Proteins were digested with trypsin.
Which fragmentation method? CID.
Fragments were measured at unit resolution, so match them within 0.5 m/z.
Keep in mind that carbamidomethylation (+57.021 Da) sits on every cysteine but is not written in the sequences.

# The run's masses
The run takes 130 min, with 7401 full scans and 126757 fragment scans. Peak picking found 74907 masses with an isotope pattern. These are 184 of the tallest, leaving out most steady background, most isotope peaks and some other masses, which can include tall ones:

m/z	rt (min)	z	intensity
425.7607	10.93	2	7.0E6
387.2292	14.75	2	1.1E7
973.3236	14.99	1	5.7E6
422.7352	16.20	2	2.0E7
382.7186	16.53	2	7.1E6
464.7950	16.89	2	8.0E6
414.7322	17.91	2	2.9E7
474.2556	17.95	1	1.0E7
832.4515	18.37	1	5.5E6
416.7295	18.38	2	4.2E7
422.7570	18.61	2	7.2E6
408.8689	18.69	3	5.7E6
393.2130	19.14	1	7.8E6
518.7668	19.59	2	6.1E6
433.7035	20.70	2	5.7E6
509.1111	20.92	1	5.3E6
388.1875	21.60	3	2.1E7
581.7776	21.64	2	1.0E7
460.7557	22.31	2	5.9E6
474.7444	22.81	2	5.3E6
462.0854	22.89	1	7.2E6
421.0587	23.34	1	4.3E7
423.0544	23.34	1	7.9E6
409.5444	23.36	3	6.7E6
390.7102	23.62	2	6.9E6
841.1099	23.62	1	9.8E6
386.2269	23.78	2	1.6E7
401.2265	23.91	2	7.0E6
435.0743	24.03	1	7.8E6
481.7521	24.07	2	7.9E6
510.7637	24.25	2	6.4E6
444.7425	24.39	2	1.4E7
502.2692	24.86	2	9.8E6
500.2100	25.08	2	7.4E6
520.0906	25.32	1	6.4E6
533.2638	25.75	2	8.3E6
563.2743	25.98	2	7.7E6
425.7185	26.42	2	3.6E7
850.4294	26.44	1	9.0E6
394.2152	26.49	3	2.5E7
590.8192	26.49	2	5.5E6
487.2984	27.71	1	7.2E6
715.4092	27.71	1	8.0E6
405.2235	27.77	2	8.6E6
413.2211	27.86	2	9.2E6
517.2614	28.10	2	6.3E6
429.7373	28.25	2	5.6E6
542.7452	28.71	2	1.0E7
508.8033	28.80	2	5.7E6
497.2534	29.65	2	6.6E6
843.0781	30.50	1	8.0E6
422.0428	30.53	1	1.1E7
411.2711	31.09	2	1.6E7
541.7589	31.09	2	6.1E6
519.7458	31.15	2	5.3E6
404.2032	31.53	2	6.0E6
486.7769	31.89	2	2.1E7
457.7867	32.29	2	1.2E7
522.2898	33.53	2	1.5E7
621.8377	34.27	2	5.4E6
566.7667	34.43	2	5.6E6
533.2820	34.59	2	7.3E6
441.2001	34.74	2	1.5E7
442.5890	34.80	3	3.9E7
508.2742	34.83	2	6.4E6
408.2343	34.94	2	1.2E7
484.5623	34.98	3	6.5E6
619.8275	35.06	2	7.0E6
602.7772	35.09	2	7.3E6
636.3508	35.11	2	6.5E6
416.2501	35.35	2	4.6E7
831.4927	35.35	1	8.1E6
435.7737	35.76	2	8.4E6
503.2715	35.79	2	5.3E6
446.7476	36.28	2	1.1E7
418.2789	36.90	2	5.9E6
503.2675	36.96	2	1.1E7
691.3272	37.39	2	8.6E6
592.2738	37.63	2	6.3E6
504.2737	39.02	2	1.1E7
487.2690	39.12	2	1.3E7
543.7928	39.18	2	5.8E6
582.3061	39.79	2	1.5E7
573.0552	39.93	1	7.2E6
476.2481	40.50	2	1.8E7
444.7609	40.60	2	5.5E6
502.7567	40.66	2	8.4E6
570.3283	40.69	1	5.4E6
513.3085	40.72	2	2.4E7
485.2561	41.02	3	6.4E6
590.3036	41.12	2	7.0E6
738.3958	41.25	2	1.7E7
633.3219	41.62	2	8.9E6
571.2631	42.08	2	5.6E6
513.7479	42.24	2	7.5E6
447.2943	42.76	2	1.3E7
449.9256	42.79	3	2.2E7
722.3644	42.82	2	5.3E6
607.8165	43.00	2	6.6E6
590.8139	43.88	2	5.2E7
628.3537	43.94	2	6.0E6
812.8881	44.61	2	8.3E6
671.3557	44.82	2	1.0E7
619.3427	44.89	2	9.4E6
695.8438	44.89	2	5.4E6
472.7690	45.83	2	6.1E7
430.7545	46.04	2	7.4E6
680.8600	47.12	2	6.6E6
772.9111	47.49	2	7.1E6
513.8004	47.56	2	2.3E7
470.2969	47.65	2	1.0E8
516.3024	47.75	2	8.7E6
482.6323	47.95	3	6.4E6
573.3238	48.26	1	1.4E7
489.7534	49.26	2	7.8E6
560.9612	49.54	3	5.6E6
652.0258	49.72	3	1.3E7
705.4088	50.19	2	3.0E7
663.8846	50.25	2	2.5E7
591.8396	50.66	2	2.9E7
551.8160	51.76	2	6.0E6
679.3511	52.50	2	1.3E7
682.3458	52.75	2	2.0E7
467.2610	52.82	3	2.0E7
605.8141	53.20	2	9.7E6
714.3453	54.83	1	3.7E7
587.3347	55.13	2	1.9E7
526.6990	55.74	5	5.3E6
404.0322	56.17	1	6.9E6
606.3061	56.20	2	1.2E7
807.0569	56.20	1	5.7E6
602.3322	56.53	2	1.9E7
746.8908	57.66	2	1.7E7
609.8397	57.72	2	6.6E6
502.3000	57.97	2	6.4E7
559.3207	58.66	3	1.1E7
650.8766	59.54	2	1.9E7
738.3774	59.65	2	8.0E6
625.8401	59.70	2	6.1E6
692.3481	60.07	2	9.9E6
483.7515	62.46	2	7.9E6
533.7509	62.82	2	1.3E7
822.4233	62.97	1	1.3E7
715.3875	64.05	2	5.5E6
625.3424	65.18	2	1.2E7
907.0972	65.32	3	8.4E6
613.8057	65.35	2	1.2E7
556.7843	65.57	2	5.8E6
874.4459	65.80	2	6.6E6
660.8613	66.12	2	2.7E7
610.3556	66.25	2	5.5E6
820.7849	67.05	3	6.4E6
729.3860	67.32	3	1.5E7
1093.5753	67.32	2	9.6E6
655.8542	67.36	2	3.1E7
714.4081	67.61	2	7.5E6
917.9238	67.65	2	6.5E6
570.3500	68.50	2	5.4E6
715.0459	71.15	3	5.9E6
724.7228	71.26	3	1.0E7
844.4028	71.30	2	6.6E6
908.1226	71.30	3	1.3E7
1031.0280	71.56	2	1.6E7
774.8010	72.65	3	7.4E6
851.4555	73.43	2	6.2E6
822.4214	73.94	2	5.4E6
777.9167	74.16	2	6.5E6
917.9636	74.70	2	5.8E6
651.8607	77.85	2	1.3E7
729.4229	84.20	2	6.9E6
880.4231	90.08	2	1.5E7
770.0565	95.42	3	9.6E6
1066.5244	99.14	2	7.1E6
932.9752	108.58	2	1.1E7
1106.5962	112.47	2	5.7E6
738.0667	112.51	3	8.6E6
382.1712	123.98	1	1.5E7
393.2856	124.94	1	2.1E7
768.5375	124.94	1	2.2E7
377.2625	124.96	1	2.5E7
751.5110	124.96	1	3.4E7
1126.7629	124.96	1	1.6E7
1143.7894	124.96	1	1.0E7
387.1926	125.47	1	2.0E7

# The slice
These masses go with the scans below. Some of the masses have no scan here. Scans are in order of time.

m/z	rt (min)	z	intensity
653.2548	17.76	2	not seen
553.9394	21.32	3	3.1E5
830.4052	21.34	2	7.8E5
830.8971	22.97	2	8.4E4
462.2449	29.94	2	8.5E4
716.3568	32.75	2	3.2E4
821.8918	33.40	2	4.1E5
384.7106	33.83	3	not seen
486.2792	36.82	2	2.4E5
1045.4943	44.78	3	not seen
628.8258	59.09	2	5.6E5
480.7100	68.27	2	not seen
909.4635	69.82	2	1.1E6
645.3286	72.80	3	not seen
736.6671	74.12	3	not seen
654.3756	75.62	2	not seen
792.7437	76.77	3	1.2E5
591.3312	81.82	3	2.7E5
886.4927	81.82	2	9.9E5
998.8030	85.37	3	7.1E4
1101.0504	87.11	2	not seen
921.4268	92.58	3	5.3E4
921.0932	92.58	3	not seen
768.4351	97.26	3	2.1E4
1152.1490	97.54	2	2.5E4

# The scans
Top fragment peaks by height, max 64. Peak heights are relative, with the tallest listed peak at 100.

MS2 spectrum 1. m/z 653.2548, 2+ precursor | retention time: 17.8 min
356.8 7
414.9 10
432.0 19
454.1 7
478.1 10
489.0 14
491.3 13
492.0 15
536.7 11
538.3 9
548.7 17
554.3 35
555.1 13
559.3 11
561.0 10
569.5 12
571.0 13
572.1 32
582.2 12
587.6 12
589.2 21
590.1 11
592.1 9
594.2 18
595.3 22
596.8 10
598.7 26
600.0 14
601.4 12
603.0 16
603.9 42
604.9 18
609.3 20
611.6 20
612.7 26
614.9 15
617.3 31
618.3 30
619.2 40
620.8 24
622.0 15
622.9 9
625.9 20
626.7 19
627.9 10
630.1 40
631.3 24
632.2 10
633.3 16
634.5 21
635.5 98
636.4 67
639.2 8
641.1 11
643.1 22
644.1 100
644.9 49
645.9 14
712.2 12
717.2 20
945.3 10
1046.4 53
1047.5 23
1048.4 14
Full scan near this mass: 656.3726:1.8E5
What each peak is:
| m/z | ion |
|---|---|
| 554.3 | y4 |
| 717.2 | y5 +Y |
| 945.3 | y7 +NN |
| 1046.4 | y8 +T |
| 603.9 | y9(2+) +C |
| 589.2 | b5 |
| 644.1 | parent-18(2+) |
| 555.1 | y4+i |
| 590.1 | b5+i |
| 1047.5 | y8+i |
Assignment: VCTNNYCCSK (prob. 0.99)

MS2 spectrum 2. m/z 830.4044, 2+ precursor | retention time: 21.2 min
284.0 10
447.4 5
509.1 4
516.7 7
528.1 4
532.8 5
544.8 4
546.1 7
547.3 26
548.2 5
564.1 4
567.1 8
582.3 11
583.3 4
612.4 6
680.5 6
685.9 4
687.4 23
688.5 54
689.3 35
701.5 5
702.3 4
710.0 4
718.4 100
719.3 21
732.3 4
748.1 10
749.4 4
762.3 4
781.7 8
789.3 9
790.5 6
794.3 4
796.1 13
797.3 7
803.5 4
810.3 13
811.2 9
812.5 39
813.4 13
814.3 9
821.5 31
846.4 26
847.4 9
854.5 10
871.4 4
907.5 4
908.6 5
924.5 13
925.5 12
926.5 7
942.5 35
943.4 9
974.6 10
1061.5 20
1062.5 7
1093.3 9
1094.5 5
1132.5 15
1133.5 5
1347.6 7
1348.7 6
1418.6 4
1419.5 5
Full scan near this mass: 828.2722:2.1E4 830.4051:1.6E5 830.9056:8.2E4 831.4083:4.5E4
What each peak is:
| m/z | ion |
|---|---|
| 718.4 | y7 |
| 789.3 | y8 +A |
| 846.4 | y9 +G |
| 974.6 | y10 +Q |
| 1061.5 | y11 +S |
| 1132.5 | y12 +A |
| 1347.6 | y14 +SQ |
| 1418.6 | y15 +A |
| 710.0 | y15(2+) |
| 528.1 | b5 |
| 871.4 | b9 |
| 942.5 | b10 +A |
| 582.3 | b6-17 |
| 854.5 | b9-17 |
| 924.5 | b10-18 |
| 821.5 | parent-18(2+) |
| 583.3 | b6-17+i |
| 719.3 | y7+i |
| 847.4 | y9+i |
| 943.4 | b10+i |
| 1062.5 | y11+i |
| 1133.5 | y12+i |
| 1348.7 | y14+i |
Assignment: QIASQASQGAPSSSNAR (prob. 0.99)

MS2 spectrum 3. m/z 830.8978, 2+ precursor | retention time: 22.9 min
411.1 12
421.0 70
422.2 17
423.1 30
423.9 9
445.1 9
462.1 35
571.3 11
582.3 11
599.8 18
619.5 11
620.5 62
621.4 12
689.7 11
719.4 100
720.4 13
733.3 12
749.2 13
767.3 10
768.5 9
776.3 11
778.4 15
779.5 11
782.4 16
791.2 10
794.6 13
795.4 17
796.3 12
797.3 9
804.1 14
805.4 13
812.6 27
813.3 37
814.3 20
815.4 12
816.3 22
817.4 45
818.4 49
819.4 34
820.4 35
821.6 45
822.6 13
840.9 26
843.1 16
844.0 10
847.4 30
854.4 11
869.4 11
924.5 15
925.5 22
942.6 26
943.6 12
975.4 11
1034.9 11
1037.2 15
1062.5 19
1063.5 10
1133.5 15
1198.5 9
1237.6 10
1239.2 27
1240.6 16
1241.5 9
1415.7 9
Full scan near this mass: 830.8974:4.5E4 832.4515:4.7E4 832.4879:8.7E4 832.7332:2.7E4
What each peak is:
| m/z | ion |
|---|---|
| 719.4 | y7 |
| 847.4 | y9 +GA |
| 975.4 | y10 +Q |
| 1062.5 | y11 +S |
| 1133.5 | y12 +A |
| 942.6 | b10 |
| 1415.7 | b15 |
| 582.3 | b6-17 |
| 854.4 | b9-17 |
| 924.5 | b10-18 |
| 925.5 | b10-17 |
| 571.3 | a6 |
| 821.6 | parent-18(2+) |
| 720.4 | y7+i |
| 943.6 | b10+i |
| 1063.5 | y11+i |
Assignment: QIASQASQGAPSSSN(+0.98)AR (prob. 0.80)

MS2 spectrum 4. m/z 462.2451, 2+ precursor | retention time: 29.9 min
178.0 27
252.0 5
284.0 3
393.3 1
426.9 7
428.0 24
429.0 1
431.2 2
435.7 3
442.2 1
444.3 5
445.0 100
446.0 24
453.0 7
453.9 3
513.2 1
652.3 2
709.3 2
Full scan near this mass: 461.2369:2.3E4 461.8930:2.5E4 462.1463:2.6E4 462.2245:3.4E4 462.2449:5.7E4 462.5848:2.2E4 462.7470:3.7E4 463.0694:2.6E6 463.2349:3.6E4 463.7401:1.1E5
What each peak is:
| m/z | ion |
|---|---|
| 428.0 | b5 |
| 429.0 | b5+i |
Assignment: TGLGVYGEK (prob. 0.90)

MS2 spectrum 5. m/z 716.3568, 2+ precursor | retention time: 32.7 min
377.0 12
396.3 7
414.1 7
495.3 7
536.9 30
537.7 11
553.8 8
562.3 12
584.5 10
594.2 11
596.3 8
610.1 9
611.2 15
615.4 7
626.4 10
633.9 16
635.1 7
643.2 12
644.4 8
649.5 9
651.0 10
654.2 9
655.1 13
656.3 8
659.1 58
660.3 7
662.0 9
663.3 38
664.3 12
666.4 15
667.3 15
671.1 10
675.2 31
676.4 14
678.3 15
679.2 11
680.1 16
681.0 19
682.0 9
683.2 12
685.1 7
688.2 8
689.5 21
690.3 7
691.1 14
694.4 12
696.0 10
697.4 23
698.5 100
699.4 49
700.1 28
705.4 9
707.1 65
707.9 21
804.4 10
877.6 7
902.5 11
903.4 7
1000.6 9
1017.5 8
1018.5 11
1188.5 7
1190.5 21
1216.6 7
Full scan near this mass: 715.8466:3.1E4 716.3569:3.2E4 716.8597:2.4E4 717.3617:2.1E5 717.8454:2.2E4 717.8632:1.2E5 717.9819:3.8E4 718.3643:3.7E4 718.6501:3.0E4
What each peak is:
| m/z | ion |
|---|---|
| 377.0 | y3 +SDR |
| 804.4 | y7 |
| 1190.5 | y10 +EEQ |
| 611.2 | b5-17 |
| 707.1 | parent-18(2+) |
Assignment: IQEEQTNLVSDR (prob. 0.30); alternatively IQEEQTNIVSDR (prob. 0.30); alternatively CTDCPLTAPLKR (prob. 0.05)

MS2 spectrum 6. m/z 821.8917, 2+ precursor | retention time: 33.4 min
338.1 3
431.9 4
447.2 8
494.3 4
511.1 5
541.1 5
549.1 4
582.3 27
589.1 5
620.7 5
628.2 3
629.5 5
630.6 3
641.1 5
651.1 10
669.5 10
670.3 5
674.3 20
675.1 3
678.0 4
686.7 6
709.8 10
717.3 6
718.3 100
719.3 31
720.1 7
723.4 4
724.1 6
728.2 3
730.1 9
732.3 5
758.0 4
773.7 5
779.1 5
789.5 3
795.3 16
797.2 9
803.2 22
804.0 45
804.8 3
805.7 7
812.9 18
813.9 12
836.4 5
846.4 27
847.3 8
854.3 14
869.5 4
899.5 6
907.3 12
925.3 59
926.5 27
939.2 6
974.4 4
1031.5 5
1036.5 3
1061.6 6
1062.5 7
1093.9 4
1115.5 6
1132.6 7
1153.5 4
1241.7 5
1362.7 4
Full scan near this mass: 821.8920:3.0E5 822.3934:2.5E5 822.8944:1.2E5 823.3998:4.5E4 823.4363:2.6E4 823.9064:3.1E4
Compared with scan 2, the neutral mass is about 17.03 Da lighter. Recurring here: that scan's y7, y8, y9, y10, y11, y12 and y15(2+). Moved by the same mass: that scan's b5 to 511.1, b9 to 854.3, b10 to 925.3.
What each peak is:
| m/z | ion |
|---|---|
| 447.2 | y4 |
| 718.3 | y7 +PSS |
| 789.5 | y8 +A |
| 846.4 | y9 +G |
| 974.4 | y10 +Q |
| 1061.6 | y11 +S |
| 1132.6 | y12 +A |
| 674.3 | y14(2+) +SQ |
| 709.8 | y15(2+) +A |
| 511.1 | b5 |
| 582.3 | b6 +A |
| 669.5 | b7 +S |
| 797.2 | b8 +Q |
| 854.3 | b9 +G |
| 925.3 | b10 +A |
| 1115.5 | y12-17 |
| 494.3 | b5-17 |
| 651.1 | b7-18 |
| 836.4 | b9-18 |
| 907.3 | b10-18 |
| 812.9 | parent-18(2+) |
| 670.3 | b7+i |
| 719.3 | y7+i |
| 847.3 | y9+i |
| 926.5 | b10+i |
Assignment: (-17.03)-QIASQASQGAPSSSNAR (prob. 0.99)

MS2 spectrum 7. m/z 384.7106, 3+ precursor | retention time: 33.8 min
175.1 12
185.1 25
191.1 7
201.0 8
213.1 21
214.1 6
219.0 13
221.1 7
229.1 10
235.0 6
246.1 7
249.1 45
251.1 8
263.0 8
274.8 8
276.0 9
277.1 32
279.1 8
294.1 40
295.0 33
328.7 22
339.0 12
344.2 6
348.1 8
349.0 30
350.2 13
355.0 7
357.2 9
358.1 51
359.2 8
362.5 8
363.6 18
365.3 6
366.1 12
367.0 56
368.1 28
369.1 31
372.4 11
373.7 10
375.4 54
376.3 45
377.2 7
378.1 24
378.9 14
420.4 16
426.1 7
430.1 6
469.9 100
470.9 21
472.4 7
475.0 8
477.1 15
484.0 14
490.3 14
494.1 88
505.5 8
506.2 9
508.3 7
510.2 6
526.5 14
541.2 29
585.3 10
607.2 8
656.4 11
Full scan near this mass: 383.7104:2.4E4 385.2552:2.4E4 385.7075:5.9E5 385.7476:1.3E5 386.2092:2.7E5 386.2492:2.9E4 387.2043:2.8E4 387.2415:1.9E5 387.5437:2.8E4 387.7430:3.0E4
What each peak is: no assignments
Assignment: unknown

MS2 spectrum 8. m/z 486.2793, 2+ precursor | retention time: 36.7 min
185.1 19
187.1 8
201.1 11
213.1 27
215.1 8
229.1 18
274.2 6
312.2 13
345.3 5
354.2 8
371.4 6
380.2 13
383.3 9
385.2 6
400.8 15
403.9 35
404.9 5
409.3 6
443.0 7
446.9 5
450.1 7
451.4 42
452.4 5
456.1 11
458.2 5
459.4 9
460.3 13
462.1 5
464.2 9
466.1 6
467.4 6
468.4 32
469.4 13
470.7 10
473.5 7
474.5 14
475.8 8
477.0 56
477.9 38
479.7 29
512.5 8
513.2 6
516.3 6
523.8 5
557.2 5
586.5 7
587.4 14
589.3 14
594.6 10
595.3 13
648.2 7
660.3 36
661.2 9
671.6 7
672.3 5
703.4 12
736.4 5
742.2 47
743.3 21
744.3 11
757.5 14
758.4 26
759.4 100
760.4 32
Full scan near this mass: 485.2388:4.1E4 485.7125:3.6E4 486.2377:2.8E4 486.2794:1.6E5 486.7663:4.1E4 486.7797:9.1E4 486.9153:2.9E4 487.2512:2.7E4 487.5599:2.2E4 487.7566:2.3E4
What each peak is:
| m/z | ion |
|---|---|
| 345.3 | y3 +IGR |
| 460.3 | y4 +D |
| 589.3 | y5 +E |
| 660.3 | y6 +A |
| 759.4 | y7 +V |
| 380.2 | y7(2+) |
| 213.1 | b2 +VI |
| 312.2 | b3 +V |
| 383.3 | b4 +A |
| 215.1 | y2-17 |
| 185.1 | a2 |
| 477.0 | parent-18(2+) |
| 661.2 | y6+i |
| 760.4 | y7+i |
Assignment: VIVAEDIGR (prob. 0.99)

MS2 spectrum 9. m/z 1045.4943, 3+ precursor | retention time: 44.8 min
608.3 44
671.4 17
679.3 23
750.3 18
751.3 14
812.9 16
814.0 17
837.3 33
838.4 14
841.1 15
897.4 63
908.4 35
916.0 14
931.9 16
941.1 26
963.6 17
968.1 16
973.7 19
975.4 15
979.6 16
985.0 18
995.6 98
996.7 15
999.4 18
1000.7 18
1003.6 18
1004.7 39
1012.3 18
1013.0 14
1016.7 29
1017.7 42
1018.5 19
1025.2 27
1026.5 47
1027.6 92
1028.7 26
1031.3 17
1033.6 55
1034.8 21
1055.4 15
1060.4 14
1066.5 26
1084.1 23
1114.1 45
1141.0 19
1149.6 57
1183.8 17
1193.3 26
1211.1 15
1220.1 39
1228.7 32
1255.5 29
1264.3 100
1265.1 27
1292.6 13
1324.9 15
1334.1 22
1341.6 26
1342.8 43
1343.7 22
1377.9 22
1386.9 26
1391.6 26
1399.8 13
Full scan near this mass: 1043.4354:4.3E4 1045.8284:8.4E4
What each peak is:
| m/z | ion |
|---|---|
| 608.3 | y6 |
| 679.3 | y7 +A |
| 750.3 | y8 +A |
| 837.3 | y9 +S |
| 908.4 | y10 +A |
| 995.6 | y11 +S |
| 1066.5 | y12 +A |
| 1341.6 | y15 +SST |
| 671.4 | y15(2+) |
| 814.0 | y18(2+) +ADV |
| 1013.0 | y23(2+) |
| 897.4 | b20(2+) |
| 941.1 | b21(2+) +S |
| 1114.1 | b25(2+) |
| 1149.6 | b26(2+) +A |
| 1193.3 | b27(2+) +S |
| 1228.7 | b28(2+) +A |
| 1264.3 | b29(2+) +A |
| 1292.6 | b30(2+) +G |
| 1386.9 | b32(2+) +TS |
| 975.4 | b22-18(2+) |
| 1334.1 | b31-18(2+) |
| 838.4 | y9+i |
| 996.7 | y11+i |
Assignment: KGPSAGEQAPSTPSAAAADVSSTASASAAGTSTDK (prob. 0.90)

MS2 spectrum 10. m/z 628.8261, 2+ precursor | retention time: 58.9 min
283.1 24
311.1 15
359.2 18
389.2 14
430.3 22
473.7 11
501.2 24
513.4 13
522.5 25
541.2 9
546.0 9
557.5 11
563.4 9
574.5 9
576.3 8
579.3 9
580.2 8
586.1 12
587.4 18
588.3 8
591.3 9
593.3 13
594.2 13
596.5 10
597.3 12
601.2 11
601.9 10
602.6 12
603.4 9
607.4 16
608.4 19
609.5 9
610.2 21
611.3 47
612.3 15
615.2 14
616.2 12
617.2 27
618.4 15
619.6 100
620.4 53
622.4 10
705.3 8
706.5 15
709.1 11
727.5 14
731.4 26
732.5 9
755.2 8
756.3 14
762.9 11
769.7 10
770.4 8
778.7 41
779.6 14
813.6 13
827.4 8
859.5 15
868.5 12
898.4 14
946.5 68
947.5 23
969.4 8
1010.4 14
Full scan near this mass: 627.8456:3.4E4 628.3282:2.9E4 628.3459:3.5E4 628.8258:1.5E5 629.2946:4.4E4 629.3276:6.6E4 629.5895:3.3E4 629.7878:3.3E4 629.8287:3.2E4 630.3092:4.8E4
What each peak is:
| m/z | ion |
|---|---|
| 359.2 | y3 +ALR |
| 430.3 | y4 +A |
| 501.2 | y5 +A |
| 731.4 | y7 +VM |
| 859.5 | y8 +Q |
| 946.5 | y9 +S |
| 311.1 | b2 +YF |
| 756.3 | b6 |
| 827.4 | b7 +A |
| 898.4 | b8 +A |
| 969.4 | b9 +A |
| 283.1 | a2 |
| 619.6 | parent-18(2+) |
| 732.5 | y7+i |
| 947.5 | y9+i |
Assignment: YFSQVMAAALR (prob. 0.99)

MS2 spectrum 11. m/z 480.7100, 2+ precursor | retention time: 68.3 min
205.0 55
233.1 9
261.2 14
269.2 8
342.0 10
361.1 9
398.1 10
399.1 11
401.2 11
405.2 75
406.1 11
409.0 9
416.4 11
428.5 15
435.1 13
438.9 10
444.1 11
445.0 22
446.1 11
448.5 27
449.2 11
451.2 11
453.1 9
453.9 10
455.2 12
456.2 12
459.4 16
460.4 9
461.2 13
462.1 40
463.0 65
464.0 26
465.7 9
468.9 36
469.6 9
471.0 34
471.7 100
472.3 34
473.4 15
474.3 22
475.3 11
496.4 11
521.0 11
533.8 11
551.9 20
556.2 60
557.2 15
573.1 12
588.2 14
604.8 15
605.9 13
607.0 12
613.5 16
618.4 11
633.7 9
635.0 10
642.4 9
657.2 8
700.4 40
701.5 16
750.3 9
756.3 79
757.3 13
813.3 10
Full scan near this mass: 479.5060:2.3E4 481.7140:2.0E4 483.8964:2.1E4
What each peak is:
| m/z | ion |
|---|---|
| 405.2 | y4 |
| 756.3 | y7 +FGM(+15.99) |
| 556.2 | b5 |
| 657.2 | b6 +T |
| 205.0 | y2 or b2 |
| 813.3 | y8 or b8 |
| 471.7 | parent-18(2+) |
| 406.1 | y4+i |
| 557.2 | b5+i |
| 757.3 | y7+i |
Assignment: FGFGM(+15.99)TVGE (prob. 0.98)

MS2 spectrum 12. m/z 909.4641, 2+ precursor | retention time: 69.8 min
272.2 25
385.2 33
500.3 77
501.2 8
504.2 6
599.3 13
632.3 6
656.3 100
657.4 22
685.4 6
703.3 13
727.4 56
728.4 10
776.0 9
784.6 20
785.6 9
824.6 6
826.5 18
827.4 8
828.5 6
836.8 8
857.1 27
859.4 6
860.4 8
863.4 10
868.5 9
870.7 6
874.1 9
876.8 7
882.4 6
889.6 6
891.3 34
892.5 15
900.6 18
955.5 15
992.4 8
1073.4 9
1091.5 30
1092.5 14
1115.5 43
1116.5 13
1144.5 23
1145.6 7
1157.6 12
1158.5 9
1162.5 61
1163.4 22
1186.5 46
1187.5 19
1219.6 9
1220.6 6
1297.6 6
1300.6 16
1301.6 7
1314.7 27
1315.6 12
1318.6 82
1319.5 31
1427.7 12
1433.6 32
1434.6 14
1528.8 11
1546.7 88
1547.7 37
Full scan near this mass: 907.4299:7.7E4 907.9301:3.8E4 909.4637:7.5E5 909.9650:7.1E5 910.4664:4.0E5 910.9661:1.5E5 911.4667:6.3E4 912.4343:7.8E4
What each peak is:
| m/z | ion |
|---|---|
| 272.2 | y2 +PR |
| 385.2 | y3 +I |
| 500.3 | y4 +D |
| 599.3 | y5 +V |
| 656.3 | y6 +G |
| 727.4 | y7 +A |
| 826.5 | y8 +V |
| 955.5 | y9 +E |
| 1115.5 | y10 +C |
| 1186.5 | y11 +A |
| 1314.7 | y12 +Q |
| 1427.7 | y13 +L |
| 504.2 | b5 |
| 632.3 | b6 +Q |
| 703.3 | b7 +A |
| 863.4 | b8 +C |
| 992.4 | b9 +E |
| 1091.5 | b10 +V |
| 1162.5 | b11 +A |
| 1219.6 | b12 +G |
| 1318.6 | b13 +V |
| 1433.6 | b14 +D |
| 1546.7 | b15 +I |
| 1297.6 | y12-17 |
| 685.4 | b7-18 |
| 1073.4 | b10-18 |
| 1144.5 | b11-18 |
| 1300.6 | b13-18 |
| 1528.8 | b15-18 |
| 900.6 | parent-18(2+) |
| 501.2 | y4+i |
| 657.4 | y6+i |
| 728.4 | y7+i |
| 827.4 | y8+i |
| 1092.5 | b10+i |
| 1116.5 | y10+i |
| 1163.4 | b11+i |
| 1187.5 | y11+i |
| 1220.6 | b12+i |
| 1315.6 | y12+i |
| 1319.5 | b13+i |
| 1434.6 | b14+i |
| 1547.7 | b15+i |
Assignment: GFSVLQACEVAGVDIPR (prob. 0.99)

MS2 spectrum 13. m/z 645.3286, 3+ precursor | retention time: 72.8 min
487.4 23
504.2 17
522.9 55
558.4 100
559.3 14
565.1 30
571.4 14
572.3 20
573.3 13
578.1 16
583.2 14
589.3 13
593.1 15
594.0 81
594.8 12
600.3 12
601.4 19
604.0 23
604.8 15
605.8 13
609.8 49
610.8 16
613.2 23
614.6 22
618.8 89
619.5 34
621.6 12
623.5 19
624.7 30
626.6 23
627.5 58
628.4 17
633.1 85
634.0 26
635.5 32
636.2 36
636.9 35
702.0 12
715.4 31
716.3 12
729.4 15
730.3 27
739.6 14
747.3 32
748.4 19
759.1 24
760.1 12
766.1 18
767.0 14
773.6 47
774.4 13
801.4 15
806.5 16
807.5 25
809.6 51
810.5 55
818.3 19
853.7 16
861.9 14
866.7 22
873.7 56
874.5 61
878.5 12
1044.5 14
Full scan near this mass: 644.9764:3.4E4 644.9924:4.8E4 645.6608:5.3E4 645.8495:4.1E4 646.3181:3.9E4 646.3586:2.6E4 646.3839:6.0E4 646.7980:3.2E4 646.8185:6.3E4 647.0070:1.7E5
What each peak is:
| m/z | ion |
|---|---|
| 504.2 | y4 |
| 633.1 | y5 +E |
| 747.3 | y6 +N |
| 818.3 | y7 +A |
| 1044.5 | b10 |
| 522.9 | b10(2+) |
| 558.4 | b11(2+) +A |
| 594.0 | b12(2+) +A |
| 715.4 | b14(2+) +NE |
| 759.1 | b15(2+) +S |
| 634.0 | y5+i |
| 748.4 | y6+i |
Assignment: FPTLQSDIAAAANESLER isolated at M+1 (prob. 0.90)

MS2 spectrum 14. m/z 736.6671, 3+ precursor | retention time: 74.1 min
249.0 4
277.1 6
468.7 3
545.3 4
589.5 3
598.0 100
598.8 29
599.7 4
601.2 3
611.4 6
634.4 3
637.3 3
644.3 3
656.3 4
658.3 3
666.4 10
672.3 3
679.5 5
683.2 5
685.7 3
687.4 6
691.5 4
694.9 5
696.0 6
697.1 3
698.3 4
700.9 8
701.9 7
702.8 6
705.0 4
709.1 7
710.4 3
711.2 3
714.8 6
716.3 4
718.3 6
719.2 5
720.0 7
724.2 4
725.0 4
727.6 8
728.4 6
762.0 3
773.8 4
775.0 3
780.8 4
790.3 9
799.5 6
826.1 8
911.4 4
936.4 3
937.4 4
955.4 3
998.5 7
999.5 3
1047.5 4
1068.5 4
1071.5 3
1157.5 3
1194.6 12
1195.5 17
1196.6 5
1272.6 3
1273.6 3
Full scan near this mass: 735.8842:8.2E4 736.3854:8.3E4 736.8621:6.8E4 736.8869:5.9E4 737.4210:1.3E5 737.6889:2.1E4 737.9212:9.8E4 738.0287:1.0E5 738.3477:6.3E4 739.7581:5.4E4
What each peak is:
| m/z | ion |
|---|---|
| 611.4 | y5 |
| 936.4 | y8 +PDI |
| 656.3 | y11(2+) +LFD |
| 1157.5 | b11 |
| 1272.6 | b12 +D |
| 716.3 | b8-18 |
| 790.3 | b15-18(2+) |
Assignment: FGQGEGSAYLFDPDIYTDGR (prob. 0.90)

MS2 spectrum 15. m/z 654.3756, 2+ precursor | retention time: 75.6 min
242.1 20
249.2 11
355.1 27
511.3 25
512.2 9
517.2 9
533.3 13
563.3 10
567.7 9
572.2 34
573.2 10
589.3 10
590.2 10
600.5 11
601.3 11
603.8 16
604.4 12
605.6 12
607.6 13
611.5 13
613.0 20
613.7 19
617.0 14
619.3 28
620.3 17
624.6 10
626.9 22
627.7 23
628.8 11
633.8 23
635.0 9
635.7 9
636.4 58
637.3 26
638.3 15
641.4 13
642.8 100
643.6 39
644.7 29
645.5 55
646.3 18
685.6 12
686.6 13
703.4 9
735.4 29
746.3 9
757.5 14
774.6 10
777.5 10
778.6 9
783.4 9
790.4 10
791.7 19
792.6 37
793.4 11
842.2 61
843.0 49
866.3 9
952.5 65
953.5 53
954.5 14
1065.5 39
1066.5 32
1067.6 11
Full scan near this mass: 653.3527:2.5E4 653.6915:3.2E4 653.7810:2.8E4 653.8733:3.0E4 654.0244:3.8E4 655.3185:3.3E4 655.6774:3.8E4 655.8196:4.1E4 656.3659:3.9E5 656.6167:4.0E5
What each peak is:
| m/z | ion |
|---|---|
| 572.2 | y4 |
| 952.5 | y8 |
| 1065.5 | y9 +L |
| 533.3 | y9(2+) |
| 242.1 | b2 +LQ |
| 355.1 | b3 +L |
| 636.4 | b6 +PAL |
| 735.4 | b7 +V |
| 619.3 | b6-17 |
| 573.2 | y4+i |
| 637.3 | b6+i |
| 1066.5 | y9+i |
Assignment: LQLPALVYDFK isolated at M+1 (prob. 0.30)

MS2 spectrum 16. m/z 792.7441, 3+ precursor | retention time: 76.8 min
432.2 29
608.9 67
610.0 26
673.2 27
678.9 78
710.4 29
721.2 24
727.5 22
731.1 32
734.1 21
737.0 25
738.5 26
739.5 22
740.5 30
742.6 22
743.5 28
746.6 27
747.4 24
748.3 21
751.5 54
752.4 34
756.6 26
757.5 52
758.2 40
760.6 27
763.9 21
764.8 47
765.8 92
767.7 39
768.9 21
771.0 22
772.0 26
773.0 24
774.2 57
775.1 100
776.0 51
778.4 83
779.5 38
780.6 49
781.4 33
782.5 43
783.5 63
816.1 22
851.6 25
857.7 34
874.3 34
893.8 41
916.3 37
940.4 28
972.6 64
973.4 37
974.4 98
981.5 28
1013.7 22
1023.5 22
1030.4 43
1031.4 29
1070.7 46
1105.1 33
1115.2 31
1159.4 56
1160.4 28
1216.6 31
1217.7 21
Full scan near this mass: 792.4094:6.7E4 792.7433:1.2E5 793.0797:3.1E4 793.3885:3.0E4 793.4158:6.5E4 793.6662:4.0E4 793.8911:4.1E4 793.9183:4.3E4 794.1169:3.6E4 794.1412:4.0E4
What each peak is:
| m/z | ion |
|---|---|
| 432.2 | y4 |
| 778.4 | y7 +FQA |
| 1216.6 | y11 |
| 608.9 | y11(2+) |
| 673.2 | y12(2+) +E |
| 751.5 | y14(2+) +GV |
| 816.1 | y15(2+) +E |
| 851.6 | y16(2+) +A |
| 981.5 | y18(2+) +MQ |
| 874.3 | b8 |
| 1030.4 | b10 +GV |
| 1159.4 | b11 +E |
| 972.6 | b18(2+) |
| 1115.2 | b21(2+) +TIA |
| 1070.7 | b20-18(2+) |
| 779.5 | y7+i |
| 1031.4 | b10+i |
| 1160.4 | b11+i |
| 1217.7 | y11+i |
Assignment: VVESMQAEGVEPDLLFQATIAK isolated at M+1 (prob. 0.90)

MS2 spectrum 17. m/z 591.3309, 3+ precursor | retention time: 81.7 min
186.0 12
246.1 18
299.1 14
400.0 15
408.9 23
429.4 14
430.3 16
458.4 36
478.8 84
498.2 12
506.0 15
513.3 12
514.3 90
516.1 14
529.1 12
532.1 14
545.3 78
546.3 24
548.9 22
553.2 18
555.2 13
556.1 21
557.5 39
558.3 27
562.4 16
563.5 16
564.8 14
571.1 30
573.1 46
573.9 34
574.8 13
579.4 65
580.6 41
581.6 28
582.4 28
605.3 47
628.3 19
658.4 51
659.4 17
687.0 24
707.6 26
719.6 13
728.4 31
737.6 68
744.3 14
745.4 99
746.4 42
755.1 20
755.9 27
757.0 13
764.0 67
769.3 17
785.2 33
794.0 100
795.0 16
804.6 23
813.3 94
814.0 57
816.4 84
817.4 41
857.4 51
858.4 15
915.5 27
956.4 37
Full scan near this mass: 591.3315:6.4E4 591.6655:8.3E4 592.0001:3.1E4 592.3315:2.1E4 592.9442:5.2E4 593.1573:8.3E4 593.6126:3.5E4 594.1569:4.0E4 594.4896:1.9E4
What each peak is:
| m/z | ion |
|---|---|
| 246.1 | y2 +VK |
| 430.3 | y4 +AL |
| 545.3 | y5 +D |
| 658.4 | y6 +L |
| 745.4 | y7 +S |
| 816.4 | y8 +A |
| 408.9 | y8(2+) |
| 915.5 | y9 +V |
| 458.4 | y9(2+) |
| 687.0 | y14(2+) |
| 737.6 | y15(2+) +T |
| 794.0 | y16(2+) +L |
| 186.0 | b2 +GQ |
| 299.1 | b3 +L |
| 744.3 | b8 |
| 857.4 | b9 +L |
| 429.4 | b9(2+) |
| 956.4 | b10 +V |
| 478.8 | b10(2+) |
| 514.3 | b11(2+) +A |
| 707.6 | b15(2+) |
| 764.0 | b16(2+) +L |
| 813.3 | b17(2+) +V |
| 548.9 | b12-18(2+) |
| 605.3 | b13-18(2+) |
| 755.1 | b16-18(2+) |
| 804.6 | b17-18(2+) |
| 546.3 | y5+i |
| 659.4 | y6+i |
| 746.4 | y7+i |
| 817.4 | y8+i |
| 858.4 | b9+i |
Assignment: GQLTSEAGLVASLDALVK (prob. 0.99)

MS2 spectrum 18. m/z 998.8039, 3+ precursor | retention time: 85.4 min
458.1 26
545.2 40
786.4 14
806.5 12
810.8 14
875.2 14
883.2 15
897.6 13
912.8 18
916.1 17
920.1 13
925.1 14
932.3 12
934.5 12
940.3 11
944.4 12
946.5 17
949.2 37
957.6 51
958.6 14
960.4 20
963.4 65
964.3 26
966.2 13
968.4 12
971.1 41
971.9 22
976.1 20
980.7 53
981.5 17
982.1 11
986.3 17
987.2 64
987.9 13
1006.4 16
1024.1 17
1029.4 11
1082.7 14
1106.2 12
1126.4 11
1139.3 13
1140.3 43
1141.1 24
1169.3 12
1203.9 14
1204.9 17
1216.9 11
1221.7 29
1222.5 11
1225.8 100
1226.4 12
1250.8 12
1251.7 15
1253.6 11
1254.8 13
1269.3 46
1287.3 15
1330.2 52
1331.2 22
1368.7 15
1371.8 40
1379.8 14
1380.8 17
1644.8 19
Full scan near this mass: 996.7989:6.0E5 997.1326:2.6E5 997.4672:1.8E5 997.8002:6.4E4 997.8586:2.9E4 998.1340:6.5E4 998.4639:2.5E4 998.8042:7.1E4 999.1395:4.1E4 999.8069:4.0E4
What each peak is:
| m/z | ion |
|---|---|
| 458.1 | y4 |
| 545.2 | y5 +S |
| 786.4 | y7 +QL |
| 949.2 | y8 +Y |
| 1006.4 | y9 +G |
| 968.4 | b9 |
| 1126.4 | b11 +SA |
| 1368.7 | b13 +LE |
| 1644.8 | b15 +YI |
| 1169.3 | b21(2+) |
| 1225.8 | b22(2+) +L |
| 1269.3 | b23(2+) +S |
| 932.3 | y8-17 |
Assignment: YLGGIEDGYSALEYIDTQGYQLSPDAR (prob. 0.90)

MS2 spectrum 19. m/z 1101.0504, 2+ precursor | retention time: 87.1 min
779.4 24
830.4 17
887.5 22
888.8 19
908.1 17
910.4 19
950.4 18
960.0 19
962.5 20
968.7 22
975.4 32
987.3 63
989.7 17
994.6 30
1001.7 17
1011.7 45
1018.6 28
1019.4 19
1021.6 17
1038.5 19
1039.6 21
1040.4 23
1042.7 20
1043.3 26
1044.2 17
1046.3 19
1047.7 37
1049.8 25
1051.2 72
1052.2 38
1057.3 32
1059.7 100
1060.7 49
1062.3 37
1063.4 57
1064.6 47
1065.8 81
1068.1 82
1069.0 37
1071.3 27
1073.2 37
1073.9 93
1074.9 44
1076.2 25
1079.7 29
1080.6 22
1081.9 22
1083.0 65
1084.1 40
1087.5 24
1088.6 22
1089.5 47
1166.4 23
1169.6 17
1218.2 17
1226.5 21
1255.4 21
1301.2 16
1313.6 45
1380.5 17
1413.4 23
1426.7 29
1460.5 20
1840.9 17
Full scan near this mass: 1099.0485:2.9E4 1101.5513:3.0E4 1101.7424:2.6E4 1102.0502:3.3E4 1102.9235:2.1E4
What each peak is:
| m/z | ion |
|---|---|
| 779.4 | y7 |
| 910.4 | y8 +M |
| 1169.6 | y11 +GTT |
| 1226.5 | y12 +G |
| 1313.6 | y13 +S |
| 1426.7 | y14 +L |
| 975.4 | b9 |
| 1089.5 | b11 +GG |
| 1840.9 | b18 |
Assignment: DLYGNIVLSGGTTMFTGIADR (prob. 0.99)

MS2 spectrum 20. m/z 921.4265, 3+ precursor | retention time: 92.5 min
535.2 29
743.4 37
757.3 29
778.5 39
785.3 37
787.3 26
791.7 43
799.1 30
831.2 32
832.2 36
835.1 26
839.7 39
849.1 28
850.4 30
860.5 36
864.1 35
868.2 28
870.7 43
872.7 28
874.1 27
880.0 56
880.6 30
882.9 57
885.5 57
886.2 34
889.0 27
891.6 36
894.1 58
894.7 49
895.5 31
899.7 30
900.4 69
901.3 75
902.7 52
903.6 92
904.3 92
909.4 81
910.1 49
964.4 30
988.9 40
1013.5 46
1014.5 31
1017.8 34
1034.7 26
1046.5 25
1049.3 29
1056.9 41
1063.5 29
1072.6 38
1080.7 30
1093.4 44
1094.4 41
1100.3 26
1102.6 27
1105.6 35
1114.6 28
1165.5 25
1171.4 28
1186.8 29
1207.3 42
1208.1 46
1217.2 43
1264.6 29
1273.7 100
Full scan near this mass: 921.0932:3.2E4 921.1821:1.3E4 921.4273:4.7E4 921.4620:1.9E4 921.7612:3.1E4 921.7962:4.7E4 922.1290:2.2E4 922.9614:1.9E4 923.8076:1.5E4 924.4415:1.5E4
What each peak is:
| m/z | ion |
|---|---|
| 535.2 | y5 |
| 849.1 | y8 +DAQ |
| 964.4 | y9 +D |
| 1093.4 | y10 +E |
| 787.3 | b7 |
| 900.4 | b8 +I |
| 1013.5 | b9 +L |
| 1100.3 | b10 +S |
| 743.4 | b14(2+) |
| 835.1 | b16(2+) +IA |
| 899.7 | b17(2+) +E |
| 1207.3 | b23(2+) |
| 1264.6 | b24(2+) +D |
| 1171.4 | b11 or b22(2+) |
Assignment: DEQSQAQILSAALEIAEDDAQDADSK isolated at M+1 (prob. 0.90)

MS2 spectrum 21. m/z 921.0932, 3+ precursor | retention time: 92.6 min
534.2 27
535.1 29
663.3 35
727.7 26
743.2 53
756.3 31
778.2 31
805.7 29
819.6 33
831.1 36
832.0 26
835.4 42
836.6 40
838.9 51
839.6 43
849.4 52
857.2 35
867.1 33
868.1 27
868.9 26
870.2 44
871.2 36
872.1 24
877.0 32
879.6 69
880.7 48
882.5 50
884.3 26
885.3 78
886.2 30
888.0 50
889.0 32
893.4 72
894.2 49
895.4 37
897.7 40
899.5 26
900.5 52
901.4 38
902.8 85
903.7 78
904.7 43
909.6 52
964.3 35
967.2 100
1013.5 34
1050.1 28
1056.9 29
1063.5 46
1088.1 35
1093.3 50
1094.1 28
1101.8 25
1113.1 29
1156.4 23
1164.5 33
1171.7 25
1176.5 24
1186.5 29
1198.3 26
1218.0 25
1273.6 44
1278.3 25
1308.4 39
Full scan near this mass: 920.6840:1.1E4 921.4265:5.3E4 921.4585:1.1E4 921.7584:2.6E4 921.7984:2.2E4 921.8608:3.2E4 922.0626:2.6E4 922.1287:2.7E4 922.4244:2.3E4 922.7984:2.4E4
What each peak is:
| m/z | ion |
|---|---|
| 535.1 | y5 |
| 663.3 | y6 +Q |
| 849.4 | y8 +DA |
| 964.3 | y9 +D |
| 1093.3 | y10 +E |
| 1164.5 | y11 +A |
| 900.5 | b8 |
| 1013.5 | b9 +L |
| 743.2 | b14(2+) |
| 835.4 | b16(2+) +IA |
| 899.5 | b17(2+) +E |
| 1050.1 | b20(2+) +DDA |
| 1308.4 | b25(2+) |
| 1198.3 | b23-18(2+) |
| 1171.7 | b11 or b22(2+) |
| 901.4 | b8+i |
Assignment: DEQSQAQILSAALEIAEDDAQDADSK (prob. 0.90)

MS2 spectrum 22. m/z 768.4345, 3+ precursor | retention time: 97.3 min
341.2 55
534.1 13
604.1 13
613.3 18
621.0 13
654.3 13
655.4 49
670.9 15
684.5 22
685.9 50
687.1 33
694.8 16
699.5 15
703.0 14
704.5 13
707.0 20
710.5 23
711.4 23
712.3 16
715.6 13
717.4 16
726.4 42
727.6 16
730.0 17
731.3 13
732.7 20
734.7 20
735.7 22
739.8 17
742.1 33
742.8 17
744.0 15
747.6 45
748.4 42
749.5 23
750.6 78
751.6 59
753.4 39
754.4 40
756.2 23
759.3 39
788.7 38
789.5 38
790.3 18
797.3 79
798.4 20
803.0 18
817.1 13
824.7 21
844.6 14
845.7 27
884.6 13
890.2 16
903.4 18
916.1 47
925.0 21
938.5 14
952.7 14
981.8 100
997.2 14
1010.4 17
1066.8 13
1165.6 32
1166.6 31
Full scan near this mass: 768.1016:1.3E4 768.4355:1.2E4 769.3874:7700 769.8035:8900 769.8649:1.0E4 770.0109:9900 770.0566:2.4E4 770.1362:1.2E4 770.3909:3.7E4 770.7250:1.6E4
What each peak is:
| m/z | ion |
|---|---|
| 341.2 | y3 +PPK |
| 654.3 | y6 +SIL |
| 753.4 | y14(2+) |
| 788.7 | y15(2+) +A |
| 845.7 | y16(2+) +L |
| 952.7 | y18(2+) +DV |
| 1010.4 | y19(2+) +D |
| 1066.8 | y20(2+) +I |
| 613.3 | b6 |
| 726.4 | b7 +L |
| 797.3 | b8 +A |
| 739.8 | b14(2+) |
| 925.0 | b18(2+) |
| 981.8 | b19(2+) +L |
| 916.1 | b18-18(2+) |
| 727.6 | b7+i |
| 798.4 | b8+i |
Assignment: AVIDDVLAPLNLDEIGSILPPK isolated at M+1 (prob. 0.99)

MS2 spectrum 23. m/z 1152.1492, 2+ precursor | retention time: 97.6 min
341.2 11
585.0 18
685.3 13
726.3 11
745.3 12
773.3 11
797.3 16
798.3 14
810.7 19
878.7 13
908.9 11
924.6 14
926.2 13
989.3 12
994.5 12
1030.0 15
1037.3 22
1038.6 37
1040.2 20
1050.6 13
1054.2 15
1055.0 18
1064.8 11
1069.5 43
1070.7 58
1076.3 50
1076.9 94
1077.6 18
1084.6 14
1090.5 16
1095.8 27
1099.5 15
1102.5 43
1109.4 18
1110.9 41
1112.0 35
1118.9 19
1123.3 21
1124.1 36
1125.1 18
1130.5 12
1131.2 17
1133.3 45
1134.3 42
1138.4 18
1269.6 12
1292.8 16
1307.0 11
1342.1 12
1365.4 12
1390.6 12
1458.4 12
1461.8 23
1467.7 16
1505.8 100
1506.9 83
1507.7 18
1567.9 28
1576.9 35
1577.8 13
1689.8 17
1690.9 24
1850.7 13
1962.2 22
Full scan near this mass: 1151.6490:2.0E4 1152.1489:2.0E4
What each peak is:
| m/z | ion |
|---|---|
| 341.2 | y3 +PPK |
| 1505.8 | y14 |
| 1576.9 | y15 +A |
| 1689.8 | y16 +L |
| 726.3 | b7 |
| 797.3 | b8 +A |
| 1962.2 | b19 |
| 1050.6 | y10-18 |
| 1461.8 | b14-17 |
| 1506.9 | y14+i |
| 1577.8 | y15+i |
Assignment: AVIDDVLAPLNLDEIGSILPPK isolated at M+1 (prob. 0.40)

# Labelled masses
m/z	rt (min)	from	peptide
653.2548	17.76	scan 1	VCTNNYCCSK
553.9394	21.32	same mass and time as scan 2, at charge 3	QIASQASQGAPSSSNAR
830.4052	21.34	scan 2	QIASQASQGAPSSSNAR
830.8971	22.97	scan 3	QIASQASQGAPSSSN(+0.98)AR (uncertain)
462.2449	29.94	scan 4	TGLGVYGEK
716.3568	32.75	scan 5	IQEEQTNLVSDR (only a guess)
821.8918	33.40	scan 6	(-17.03)-QIASQASQGAPSSSNAR
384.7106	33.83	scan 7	unlabelled
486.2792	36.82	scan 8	VIVAEDIGR
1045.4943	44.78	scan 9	KGPSAGEQAPSTPSAAAADVSSTASASAAGTSTDK
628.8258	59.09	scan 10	YFSQVMAAALR
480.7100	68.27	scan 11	FGFGM(+15.99)TVGE
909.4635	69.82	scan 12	GFSVLQACEVAGVDIPR
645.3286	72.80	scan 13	FPTLQSDIAAAANESLER isolated at M+1
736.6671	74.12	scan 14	FGQGEGSAYLFDPDIYTDGR
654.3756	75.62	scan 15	LQLPALVYDFK isolated at M+1 (only a guess)
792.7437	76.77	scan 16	VVESMQAEGVEPDLLFQATIAK isolated at M+1
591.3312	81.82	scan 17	GQLTSEAGLVASLDALVK
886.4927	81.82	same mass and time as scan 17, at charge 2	GQLTSEAGLVASLDALVK
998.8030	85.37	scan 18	YLGGIEDGYSALEYIDTQGYQLSPDAR
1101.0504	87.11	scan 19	DLYGNIVLSGGTTMFTGIADR
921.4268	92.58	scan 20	DEQSQAQILSAALEIAEDDAQDADSK isolated at M+1
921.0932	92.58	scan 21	DEQSQAQILSAALEIAEDDAQDADSK
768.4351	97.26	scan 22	AVIDDVLAPLNLDEIGSILPPK isolated at M+1
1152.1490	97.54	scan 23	AVIDDVLAPLNLDEIGSILPPK isolated at M+1 (only a guess)